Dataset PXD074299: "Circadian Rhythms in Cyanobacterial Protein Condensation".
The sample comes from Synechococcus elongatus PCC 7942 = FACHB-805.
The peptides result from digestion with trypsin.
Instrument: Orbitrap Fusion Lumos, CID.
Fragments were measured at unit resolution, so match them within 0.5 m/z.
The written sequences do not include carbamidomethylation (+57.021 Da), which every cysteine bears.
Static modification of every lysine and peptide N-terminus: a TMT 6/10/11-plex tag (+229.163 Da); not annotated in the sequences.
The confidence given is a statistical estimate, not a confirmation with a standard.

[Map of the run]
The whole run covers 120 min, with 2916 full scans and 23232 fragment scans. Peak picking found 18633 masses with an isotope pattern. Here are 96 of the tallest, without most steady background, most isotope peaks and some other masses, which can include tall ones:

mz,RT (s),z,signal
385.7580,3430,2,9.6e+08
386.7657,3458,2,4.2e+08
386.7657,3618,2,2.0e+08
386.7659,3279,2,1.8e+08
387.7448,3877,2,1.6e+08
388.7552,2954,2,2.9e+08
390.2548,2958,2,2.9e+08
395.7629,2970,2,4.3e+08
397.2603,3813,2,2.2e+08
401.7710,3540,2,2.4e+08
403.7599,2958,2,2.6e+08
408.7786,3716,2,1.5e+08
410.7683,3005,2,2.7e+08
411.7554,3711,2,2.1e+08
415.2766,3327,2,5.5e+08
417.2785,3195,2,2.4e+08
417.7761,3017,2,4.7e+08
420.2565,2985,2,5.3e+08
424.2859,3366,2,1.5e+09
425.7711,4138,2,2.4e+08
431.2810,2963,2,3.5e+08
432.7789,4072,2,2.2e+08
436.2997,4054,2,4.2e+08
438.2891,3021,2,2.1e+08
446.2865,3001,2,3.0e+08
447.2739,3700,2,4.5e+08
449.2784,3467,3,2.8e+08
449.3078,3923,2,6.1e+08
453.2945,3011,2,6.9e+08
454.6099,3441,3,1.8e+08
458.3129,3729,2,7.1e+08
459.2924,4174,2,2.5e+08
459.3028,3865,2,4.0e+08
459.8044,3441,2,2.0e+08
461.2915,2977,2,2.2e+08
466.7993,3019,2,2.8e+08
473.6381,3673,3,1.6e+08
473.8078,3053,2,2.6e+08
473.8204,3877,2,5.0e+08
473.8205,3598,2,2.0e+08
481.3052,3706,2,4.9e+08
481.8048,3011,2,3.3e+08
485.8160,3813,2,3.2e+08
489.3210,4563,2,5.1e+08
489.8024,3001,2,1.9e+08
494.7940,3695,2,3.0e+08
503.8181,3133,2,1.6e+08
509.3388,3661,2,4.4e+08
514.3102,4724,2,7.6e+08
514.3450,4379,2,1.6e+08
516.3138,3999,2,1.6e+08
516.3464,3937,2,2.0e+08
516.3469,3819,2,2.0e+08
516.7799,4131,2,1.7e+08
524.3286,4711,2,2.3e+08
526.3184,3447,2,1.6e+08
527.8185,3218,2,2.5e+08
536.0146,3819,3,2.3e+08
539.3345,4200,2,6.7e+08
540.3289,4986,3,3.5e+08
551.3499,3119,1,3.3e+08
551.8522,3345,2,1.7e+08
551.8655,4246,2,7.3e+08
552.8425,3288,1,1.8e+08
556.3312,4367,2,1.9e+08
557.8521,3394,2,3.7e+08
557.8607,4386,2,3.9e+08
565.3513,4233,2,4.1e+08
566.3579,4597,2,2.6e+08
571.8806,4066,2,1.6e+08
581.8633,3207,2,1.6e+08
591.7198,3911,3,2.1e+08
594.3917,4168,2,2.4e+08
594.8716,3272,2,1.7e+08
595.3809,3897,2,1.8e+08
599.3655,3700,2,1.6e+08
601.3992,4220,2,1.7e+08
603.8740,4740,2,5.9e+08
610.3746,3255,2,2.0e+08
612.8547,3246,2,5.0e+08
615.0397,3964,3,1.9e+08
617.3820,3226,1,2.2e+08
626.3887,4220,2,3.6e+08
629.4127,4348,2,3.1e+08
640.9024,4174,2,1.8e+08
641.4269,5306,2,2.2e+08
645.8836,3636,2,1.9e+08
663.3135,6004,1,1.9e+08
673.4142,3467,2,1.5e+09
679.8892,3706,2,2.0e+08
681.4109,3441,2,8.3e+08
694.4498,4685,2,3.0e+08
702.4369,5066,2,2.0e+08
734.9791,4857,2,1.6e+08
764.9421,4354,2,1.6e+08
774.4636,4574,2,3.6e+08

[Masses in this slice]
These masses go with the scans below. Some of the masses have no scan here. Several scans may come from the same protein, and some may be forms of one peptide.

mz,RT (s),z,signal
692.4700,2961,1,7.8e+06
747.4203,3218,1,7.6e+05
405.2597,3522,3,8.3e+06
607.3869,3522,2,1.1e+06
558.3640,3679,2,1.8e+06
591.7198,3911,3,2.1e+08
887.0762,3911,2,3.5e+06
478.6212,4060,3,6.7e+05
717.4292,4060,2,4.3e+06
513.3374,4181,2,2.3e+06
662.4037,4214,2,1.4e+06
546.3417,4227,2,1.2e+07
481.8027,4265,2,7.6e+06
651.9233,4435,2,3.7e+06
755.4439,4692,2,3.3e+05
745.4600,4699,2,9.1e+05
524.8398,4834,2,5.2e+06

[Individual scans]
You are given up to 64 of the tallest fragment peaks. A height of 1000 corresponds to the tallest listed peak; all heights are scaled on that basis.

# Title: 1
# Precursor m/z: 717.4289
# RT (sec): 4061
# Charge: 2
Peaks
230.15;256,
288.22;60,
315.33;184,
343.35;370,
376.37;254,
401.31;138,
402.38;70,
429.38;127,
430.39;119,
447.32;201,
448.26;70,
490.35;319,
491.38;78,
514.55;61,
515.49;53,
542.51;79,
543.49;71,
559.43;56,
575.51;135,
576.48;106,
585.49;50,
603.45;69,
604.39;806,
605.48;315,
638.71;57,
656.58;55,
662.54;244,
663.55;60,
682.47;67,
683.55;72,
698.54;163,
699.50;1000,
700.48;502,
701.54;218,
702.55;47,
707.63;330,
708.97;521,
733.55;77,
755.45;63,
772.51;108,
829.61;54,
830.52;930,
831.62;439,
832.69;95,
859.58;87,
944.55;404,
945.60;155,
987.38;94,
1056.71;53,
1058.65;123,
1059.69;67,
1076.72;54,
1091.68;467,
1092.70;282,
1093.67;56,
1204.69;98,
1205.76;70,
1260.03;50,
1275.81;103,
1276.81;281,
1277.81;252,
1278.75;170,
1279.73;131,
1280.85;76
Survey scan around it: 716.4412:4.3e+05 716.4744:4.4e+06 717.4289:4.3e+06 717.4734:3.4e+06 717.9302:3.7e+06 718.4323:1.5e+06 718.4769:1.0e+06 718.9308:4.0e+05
Plausible peptides:
* IFNPASQAK, 99%
Protein: Deoxyribodipyrimidine photo-lyase (phr, P05327)
Peaks accounted for: 376.37 y_1 +K | 447.32 y_2 +A | 575.51 y_3 +Q | 662.54 y_4 +S | 733.55 y_5 +A | 830.52 y_6 +P | 944.55 y_7 +N | 1091.68 y_8 +F | 343.35 b_1 +I | 490.35 b_2 +F | 604.39 b_3 +N | 772.51 b_5 +PA | 859.58 b_6 +S | 1058.65 b_8 +QA | 429.38 y_2-H2O | 683.55 b_4-H2O | 755.45 b_5-NH3 | 315.33 a_1 | 448.26 y_2 M+1 | 491.38 b_2 M+1 | 605.48 b_3 M+1 | 663.55 y_4 M+1 | 831.62 y_6 M+1 | 945.60 y_7 M+1 | 1059.69 b_8 M+1 | 1092.70 y_8 M+1

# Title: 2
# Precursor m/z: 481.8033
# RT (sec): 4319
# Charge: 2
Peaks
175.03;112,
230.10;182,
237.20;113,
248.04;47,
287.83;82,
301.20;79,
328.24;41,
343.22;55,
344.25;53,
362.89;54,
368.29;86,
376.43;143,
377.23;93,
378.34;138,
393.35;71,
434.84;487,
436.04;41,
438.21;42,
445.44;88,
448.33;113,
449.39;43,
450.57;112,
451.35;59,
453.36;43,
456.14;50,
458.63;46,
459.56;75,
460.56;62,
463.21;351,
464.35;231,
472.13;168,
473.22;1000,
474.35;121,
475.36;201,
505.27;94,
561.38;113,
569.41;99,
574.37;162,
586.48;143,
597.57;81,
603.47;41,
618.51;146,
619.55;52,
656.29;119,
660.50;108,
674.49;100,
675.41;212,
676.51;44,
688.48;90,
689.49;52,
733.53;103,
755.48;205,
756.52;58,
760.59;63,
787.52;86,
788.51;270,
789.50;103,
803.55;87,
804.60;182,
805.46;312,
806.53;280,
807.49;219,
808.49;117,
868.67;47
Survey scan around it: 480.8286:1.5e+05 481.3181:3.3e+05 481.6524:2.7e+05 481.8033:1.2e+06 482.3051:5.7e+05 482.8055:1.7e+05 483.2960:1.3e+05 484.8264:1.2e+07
Plausible peptides:
* FGAIGIR, 90%
Protein: Deoxyribodipyrimidine photo-lyase (phr, P05327)
Peaks accounted for: 175.03 y_1 +R | 586.48 y_6 | 505.27 b_3 +FGA | 618.51 b_4 +I | 675.41 b_5 +G | 788.51 b_6 +I | 328.24 y_3-NH3 | 569.41 y_6-NH3 | 760.59 a_6 | 473.22 p-H2O++ | 619.55 b_4 M+1 | 676.51 b_5 M+1 | 789.50 b_6 M+1

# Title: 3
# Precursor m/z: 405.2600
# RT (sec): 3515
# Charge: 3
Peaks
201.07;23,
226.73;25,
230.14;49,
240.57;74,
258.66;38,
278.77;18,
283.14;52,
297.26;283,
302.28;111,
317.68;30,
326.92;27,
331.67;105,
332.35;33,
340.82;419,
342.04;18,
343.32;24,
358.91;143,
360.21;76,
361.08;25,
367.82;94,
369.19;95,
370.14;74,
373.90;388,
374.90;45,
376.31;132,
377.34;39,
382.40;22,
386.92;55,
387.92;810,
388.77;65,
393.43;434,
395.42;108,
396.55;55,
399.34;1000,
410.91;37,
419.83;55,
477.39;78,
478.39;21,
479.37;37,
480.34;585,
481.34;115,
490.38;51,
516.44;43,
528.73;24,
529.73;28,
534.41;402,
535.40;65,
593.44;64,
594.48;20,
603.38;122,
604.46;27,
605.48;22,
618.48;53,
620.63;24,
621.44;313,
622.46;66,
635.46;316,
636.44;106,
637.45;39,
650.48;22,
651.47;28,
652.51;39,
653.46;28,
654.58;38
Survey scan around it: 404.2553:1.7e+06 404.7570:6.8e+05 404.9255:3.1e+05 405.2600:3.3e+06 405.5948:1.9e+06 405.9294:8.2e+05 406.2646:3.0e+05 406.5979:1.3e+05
Plausible peptides:
* IHLSGTK, 99%
Protein: Sulfate adenylyltransferase (sat, Q31RJ2)
Peaks accounted for: 376.31 y_1 +K | 477.39 y_2 +T | 534.41 y_3 +G | 621.44 y_4 +S | 367.82 y_5++ +L | 343.32 b_1 +I | 480.34 b_2 +H | 593.44 b_3 +L | 297.26 b_3++ | 340.82 b_4++ +S | 369.19 b_5++ +G | 603.38 y_4-H2O | 302.28 y_4-H2O++ | 358.91 y_5-H2O++ | 331.67 b_4-H2O++ | 399.34 p-H2O+++ | 377.34 y_1 M+1 | 478.39 y_2 M+1 | 481.34 b_2 M+1 | 535.40 y_3 M+1 | 594.48 b_3 M+1 | 604.46 y_4-H2O M+1 | 622.46 y_4 M+1

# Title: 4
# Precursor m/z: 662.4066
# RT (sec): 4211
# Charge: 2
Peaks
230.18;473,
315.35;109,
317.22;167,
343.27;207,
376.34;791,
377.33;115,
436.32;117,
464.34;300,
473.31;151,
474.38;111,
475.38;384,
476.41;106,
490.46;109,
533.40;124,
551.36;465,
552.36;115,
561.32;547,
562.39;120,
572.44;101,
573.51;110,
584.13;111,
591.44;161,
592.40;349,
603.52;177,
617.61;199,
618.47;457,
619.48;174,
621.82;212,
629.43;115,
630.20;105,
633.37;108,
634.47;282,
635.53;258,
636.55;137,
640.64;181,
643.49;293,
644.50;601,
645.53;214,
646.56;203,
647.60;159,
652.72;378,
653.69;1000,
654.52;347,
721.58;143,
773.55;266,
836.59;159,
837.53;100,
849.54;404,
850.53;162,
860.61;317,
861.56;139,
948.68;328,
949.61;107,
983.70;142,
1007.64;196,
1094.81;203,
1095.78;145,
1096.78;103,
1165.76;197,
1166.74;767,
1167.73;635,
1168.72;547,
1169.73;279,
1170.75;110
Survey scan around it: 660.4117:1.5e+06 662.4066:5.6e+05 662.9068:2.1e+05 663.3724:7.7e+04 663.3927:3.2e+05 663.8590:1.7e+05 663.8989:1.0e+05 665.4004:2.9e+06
Plausible peptides:
* SFSLGQVK, 99%
Protein: ATPase (Synpcc7942_0181, Q31RV6)
Peaks accounted for: 376.34 y_1 +K | 475.38 y_2 +V | 603.52 y_3 +Q | 773.55 y_5 +LG | 860.61 y_6 +S | 1007.64 y_7 +F | 317.22 b_1 +S | 464.34 b_2 +F | 551.36 b_3 +S | 721.58 b_5 +LG | 849.54 b_6 +Q | 948.68 b_7 +V | 643.49 y_4-NH3 | 533.40 b_3-H2O | 436.32 a_2 | 653.69 p-H2O++ | 377.33 y_1 M+1 | 476.41 y_2 M+1 | 552.36 b_3 M+1 | 850.53 b_6 M+1 | 861.56 y_6 M+1 | 949.61 b_7 M+1

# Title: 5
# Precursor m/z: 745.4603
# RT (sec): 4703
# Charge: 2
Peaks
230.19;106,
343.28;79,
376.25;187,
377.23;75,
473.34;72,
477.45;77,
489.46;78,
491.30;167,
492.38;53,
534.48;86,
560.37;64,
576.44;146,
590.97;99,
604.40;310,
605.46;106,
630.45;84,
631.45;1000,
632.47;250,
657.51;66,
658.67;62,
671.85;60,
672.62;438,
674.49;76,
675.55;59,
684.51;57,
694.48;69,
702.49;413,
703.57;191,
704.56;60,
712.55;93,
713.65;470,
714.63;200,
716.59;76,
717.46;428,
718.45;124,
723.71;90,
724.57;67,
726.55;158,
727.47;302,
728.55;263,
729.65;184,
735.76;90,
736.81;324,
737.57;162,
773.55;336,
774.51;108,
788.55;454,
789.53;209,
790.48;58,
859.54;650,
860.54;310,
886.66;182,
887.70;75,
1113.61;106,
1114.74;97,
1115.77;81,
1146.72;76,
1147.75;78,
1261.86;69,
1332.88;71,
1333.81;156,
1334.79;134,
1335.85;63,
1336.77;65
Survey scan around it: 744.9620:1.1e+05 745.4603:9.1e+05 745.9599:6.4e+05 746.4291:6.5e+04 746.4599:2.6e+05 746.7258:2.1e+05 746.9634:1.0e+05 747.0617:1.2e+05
Plausible peptides:
* FNLLAAPGTK, 99%
Protein: DNA-directed RNA polymerase subunit beta' (rpoC2, Q31N15)
Peaks accounted for: 376.25 y_1 +K | 477.45 y_2 +T | 534.48 y_3 +G | 631.45 y_4 +P | 702.49 y_5 +A | 773.55 y_6 +A | 886.66 y_7 +L | 1113.61 y_9 +NL | 377.23 b_1 +F | 491.30 b_2 +N | 604.40 b_3 +L | 717.46 b_4 +L | 788.55 b_5 +A | 859.54 b_6 +A | 684.51 y_5-H2O | 473.34 b_2-H2O | 576.44 a_3 | 736.81 p-H2O++ | 492.38 b_2 M+1 | 605.46 b_3 M+1 | 632.47 y_4 M+1 | 703.57 y_5 M+1 | 718.45 b_4 M+1 | 774.51 y_6 M+1 | 789.53 b_5 M+1 | 860.54 b_6 M+1 | 887.70 y_7 M+1

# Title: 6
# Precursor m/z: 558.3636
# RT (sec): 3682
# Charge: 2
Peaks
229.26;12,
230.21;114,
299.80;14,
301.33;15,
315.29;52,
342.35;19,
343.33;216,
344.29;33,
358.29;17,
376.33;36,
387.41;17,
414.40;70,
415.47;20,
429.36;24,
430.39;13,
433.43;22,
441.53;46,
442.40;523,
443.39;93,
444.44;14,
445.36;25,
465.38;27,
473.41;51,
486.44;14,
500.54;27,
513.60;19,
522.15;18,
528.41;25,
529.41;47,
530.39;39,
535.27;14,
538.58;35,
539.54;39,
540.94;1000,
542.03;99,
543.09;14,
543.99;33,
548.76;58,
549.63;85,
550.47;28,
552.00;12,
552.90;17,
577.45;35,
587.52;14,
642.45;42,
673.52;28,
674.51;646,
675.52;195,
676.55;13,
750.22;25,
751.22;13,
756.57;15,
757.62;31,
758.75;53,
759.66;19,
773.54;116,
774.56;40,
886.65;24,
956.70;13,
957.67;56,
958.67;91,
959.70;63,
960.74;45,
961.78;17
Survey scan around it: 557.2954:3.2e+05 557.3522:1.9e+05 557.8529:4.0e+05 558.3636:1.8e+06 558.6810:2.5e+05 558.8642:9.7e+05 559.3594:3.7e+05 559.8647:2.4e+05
Plausible peptides:
* LVPGSGK, 90%
Protein: Small ribosomal subunit protein uS9 (rpsI, Q31L34)
Peaks accounted for: 376.33 y_1 +K | 433.43 y_2 +G | 577.45 y_4 +GS | 674.51 y_5 +P | 773.54 y_6 +V | 343.33 b_1 +L | 442.40 b_2 +V | 539.54 b_3 +P | 315.29 a_1 | 414.40 a_2 | 549.63 p-H2O++ | 443.39 b_2 M+1 | 675.52 y_5 M+1 | 774.56 y_6 M+1

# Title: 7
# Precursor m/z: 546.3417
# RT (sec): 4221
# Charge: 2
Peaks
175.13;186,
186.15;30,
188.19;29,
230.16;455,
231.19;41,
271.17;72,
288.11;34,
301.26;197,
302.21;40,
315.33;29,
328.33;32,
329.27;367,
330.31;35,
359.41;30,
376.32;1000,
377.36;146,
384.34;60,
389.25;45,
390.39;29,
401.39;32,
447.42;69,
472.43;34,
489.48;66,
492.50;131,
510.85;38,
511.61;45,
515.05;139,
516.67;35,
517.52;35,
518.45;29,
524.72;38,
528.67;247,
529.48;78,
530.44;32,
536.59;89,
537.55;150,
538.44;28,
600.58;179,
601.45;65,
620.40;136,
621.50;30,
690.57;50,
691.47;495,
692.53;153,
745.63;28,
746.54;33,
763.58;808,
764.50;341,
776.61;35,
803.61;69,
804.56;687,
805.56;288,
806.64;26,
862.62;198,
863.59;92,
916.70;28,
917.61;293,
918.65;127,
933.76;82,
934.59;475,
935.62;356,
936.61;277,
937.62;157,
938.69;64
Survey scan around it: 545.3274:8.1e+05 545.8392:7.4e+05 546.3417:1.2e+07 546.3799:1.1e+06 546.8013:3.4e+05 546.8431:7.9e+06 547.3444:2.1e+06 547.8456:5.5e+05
Plausible peptides:
* VYGAALLR, 99%
Protein: Dehydrogenase subunit-like protein (Synpcc7942_1572, Q31MW7)
Peaks accounted for: 175.13 y_1 +R | 401.39 y_3 +LL | 472.43 y_4 +A | 600.58 y_6 +GA | 763.58 y_7 +Y | 329.27 b_1 +V | 492.50 b_2 +Y | 620.40 b_4 +GA | 691.47 b_5 +A | 804.56 b_6 +L | 917.61 b_7 +L | 271.17 y_2-NH3 | 384.34 y_3-NH3 | 746.54 y_7-NH3 | 301.26 a_1 | 537.55 p-H2O++ | 601.45 y_6 M+1 | 621.50 b_4 M+1 | 692.53 b_5 M+1 | 764.50 y_7 M+1 | 805.56 b_6 M+1 | 918.65 b_7 M+1

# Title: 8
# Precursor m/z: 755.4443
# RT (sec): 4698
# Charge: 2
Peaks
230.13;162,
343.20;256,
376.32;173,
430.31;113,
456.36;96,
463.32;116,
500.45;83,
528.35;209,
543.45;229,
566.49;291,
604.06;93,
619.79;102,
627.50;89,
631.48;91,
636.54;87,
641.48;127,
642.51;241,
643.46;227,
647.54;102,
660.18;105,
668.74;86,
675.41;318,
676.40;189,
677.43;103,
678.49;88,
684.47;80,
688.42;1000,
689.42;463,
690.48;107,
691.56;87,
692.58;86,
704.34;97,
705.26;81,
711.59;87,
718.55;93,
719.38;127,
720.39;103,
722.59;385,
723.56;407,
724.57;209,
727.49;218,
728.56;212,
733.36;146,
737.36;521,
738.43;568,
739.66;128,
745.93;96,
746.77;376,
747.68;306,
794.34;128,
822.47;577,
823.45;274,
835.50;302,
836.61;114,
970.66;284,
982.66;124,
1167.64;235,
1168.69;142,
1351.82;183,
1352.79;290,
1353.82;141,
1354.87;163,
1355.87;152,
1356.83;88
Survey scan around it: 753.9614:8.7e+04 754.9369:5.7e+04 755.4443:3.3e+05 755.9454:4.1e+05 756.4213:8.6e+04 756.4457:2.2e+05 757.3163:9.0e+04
Plausible peptides:
* IGQFFPGASK, 99%
Protein: Magnesium protoporphyrin IX methyltransferase (sek0031, Q8GMR1)
Peaks accounted for: 376.32 y_1 +K | 463.32 y_2 +S | 688.42 y_5 +PGA | 835.50 y_6 +F | 982.66 y_7 +F | 1167.64 y_9 +GQ | 343.20 b_1 +I | 528.35 b_3 +GQ | 675.41 b_4 +F | 822.47 b_5 +F | 500.45 a_3 | 746.77 p-H2O++ | 689.42 y_5 M+1 | 823.45 b_5 M+1 | 836.61 y_6 M+1 | 1168.69 y_9 M+1

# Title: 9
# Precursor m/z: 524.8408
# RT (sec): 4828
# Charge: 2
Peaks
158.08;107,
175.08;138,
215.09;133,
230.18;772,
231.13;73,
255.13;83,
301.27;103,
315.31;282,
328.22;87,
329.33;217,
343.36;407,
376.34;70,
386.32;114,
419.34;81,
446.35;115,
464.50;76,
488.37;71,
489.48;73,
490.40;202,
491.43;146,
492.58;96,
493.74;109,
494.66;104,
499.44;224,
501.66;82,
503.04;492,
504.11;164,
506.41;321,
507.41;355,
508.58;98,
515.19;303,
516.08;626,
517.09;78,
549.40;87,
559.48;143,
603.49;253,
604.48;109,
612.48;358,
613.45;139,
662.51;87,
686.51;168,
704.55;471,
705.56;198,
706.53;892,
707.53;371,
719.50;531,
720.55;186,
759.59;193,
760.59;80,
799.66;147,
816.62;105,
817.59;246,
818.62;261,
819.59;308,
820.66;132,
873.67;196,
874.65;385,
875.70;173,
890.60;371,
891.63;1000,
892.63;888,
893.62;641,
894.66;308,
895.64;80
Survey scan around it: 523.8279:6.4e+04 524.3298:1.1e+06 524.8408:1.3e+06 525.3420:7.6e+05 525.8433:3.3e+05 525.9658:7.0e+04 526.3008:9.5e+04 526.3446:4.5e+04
Plausible peptides:
* IFLTIGR, 99%
Protein: Precorrin-6A reductase (Synpcc7942_0021, Q31SB6)
Peaks accounted for: 175.08 y_1 +R | 446.35 y_4 +TIG | 559.48 y_5 +L | 706.53 y_6 +F | 343.36 b_1 +I | 490.40 b_2 +F | 603.49 b_3 +L | 704.55 b_4 +T | 817.59 b_5 +I | 874.65 b_6 +G | 686.51 b_4-H2O | 799.66 b_5-H2O | 315.31 a_1 | 516.08 p-H2O++ | 604.48 b_3 M+1 | 705.56 b_4 M+1 | 707.53 y_6 M+1 | 875.70 b_6 M+1

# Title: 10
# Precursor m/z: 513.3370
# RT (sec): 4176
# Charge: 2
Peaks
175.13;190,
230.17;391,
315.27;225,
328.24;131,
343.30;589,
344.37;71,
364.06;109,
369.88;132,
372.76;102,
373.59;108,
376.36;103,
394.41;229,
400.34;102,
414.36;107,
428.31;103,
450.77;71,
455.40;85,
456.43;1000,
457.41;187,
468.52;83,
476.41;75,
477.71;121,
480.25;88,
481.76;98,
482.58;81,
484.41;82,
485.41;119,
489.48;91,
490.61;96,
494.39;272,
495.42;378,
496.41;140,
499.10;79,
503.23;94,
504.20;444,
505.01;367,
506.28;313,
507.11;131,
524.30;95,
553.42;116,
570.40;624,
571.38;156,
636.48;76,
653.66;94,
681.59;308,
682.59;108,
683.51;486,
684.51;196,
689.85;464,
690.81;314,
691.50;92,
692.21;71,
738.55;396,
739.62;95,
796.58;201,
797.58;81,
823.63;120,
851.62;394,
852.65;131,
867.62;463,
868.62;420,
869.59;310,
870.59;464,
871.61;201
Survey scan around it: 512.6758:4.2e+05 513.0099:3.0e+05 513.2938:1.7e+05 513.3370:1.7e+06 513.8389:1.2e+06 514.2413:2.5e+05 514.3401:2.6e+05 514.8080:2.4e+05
Plausible peptides:
* LLPQGLR, 98%
Protein: Resolvase, RNase H-like fold (Synpcc7942_0129, Q31S08)
Peaks accounted for: 175.13 y_1 +R | 570.40 y_5 | 683.51 y_6 +L | 343.30 b_1 +L | 456.43 b_2 +L | 553.42 b_3 +P | 681.59 b_4 +Q | 738.55 b_5 +G | 851.62 b_6 +L | 328.24 y_3-NH3 | 315.27 a_1 | 428.31 a_2 | 823.63 a_6 | 504.20 p-H2O++ | 457.41 b_2 M+1 | 571.38 y_5 M+1 | 682.59 b_4 M+1 | 684.51 y_6 M+1 | 739.62 b_5 M+1 | 852.65 b_6 M+1

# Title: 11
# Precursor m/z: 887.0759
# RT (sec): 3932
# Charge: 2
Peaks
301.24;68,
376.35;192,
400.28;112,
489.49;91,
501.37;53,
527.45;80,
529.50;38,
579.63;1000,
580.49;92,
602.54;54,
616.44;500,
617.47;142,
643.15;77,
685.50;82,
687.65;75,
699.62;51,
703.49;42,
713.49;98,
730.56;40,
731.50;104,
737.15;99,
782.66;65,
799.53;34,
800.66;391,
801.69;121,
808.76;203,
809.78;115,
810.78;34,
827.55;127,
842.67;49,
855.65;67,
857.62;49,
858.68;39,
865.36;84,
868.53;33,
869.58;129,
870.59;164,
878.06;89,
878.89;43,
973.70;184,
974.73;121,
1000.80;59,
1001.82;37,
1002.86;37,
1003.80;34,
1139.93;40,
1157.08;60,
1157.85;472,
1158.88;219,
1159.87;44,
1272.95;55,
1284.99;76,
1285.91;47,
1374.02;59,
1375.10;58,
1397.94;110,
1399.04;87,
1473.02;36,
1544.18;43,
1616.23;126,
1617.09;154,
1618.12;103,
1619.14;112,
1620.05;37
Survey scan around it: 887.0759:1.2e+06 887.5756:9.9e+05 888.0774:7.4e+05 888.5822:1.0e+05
Plausible peptides:
* AVTDKPTLIK, 99%
Protein: Transketolase (Synpcc7942_0538, Q31QU9)
Peaks accounted for: 376.35 y_1 +K | 489.49 y_2 +I | 602.54 y_3 +L | 703.49 y_4 +T | 800.66 y_5 +P | 1157.85 y_6 +K | 579.63 y_6++ | 1272.95 y_7 +D | 1374.02 y_8 +T | 687.65 y_8++ | 1473.02 y_9 +V | 737.15 y_9++ | 301.24 b_1 +A | 400.28 b_2 +V | 501.37 b_3 +T | 616.44 b_4 +D | 973.70 b_5 +K | 1284.99 b_8 +PTL | 1397.94 b_9 +I | 685.50 y_4-H2O | 782.66 y_5-H2O | 1139.93 y_6-H2O | 878.06 p-H2O++ | 617.47 b_4 M+1 | 801.69 y_5 M+1 | 974.73 b_5 M+1 | 1158.88 y_6 M+1 | 1285.91 b_8 M+1 | 1375.10 y_8 M+1 | 1399.04 b_9 M+1

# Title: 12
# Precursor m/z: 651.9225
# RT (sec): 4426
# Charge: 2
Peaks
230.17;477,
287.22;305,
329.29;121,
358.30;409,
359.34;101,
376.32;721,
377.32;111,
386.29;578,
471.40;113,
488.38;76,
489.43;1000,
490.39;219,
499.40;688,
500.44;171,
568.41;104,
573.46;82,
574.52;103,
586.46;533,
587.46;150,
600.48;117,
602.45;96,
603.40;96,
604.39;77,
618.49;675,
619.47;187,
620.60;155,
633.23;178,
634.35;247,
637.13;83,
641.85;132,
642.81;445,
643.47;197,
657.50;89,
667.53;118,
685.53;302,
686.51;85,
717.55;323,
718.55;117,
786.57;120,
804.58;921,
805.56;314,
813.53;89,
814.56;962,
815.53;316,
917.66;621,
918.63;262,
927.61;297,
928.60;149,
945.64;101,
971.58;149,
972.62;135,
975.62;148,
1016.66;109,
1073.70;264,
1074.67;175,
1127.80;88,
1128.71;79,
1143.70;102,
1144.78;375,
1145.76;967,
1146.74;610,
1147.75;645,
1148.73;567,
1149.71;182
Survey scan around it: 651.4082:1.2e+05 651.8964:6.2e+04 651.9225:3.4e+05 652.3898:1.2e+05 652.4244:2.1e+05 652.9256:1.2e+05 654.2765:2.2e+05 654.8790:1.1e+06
Plausible peptides:
* GVLSVELK, 99%
Protein: Nuclease SbcCD subunit D (Synpcc7942_1252, Q31NT7)
Peaks accounted for: 376.32 y_1 +K | 489.43 y_2 +L | 618.49 y_3 +E | 717.55 y_4 +V | 804.58 y_5 +S | 917.66 y_6 +L | 1016.66 y_7 +V | 287.22 b_1 +G | 386.29 b_2 +V | 499.40 b_3 +L | 586.46 b_4 +S | 685.53 b_5 +V | 814.56 b_6 +E | 927.61 b_7 +L | 600.48 y_3-H2O | 568.41 b_4-H2O | 667.53 b_5-H2O | 358.30 a_2 | 657.50 a_5 | 471.40 a_3 or y_2-H2O | 786.57 y_5-H2O or a_6 | 642.81 p-H2O++ | 377.32 y_1 M+1 | 490.39 y_2 M+1 | 500.44 b_3 M+1 | 587.46 b_4 M+1 | 619.47 y_3 M+1 | 686.51 b_5 M+1 | 718.55 y_4 M+1 | 805.56 y_5 M+1 | 815.53 b_6 M+1 | 918.63 y_6 M+1 | 928.60 b_7 M+1

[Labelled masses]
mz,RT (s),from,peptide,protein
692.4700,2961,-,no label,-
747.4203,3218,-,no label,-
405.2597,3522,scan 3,IHLSGTK,sat
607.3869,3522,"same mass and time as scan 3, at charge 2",IHLSGTK,sat
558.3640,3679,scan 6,LVPGSGK,rpsI
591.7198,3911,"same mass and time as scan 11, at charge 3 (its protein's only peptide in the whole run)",AVTDKPTLIK,Transketolase (Q31QU9) (rests on one peptide)
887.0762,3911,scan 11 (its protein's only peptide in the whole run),AVTDKPTLIK,Transketolase (Q31QU9) (rests on one peptide)
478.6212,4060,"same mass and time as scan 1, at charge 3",IFNPASQAK,phr
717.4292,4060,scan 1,IFNPASQAK,phr
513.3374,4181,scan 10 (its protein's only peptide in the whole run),LLPQGLR,"Resolvase, RNase H-like fold (Q31S08) (rests on one peptide)"
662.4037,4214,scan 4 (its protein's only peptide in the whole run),SFSLGQVK,ATPase (Q31RV6) (rests on one peptide)
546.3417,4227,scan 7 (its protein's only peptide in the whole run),VYGAALLR,Dehydrogenase subunit-like protein (Q31MW7) (rests on one peptide)
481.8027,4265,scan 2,FGAIGIR,phr
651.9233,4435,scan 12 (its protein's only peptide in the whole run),GVLSVELK,Nuclease SbcCD subunit D (Q31NT7) (rests on one peptide)
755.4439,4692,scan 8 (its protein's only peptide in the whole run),IGQFFPGASK,Magnesium protoporphyrin IX methyltransferase (Q8GMR1) (rests on one peptide)
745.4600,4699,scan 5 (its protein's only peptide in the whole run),FNLLAAPGTK,rpoC2 (rests on one peptide)
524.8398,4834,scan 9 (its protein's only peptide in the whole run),IFLTIGR,Precorrin-6A reductase (Q31SB6) (rests on one peptide)

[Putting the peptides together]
- Scans 1 and 2: 2 peptides of Deoxyribodipyrimidine photo-lyase (phr, P05327). These scans cover residues 249-255 and 405-413 of its 484 residues.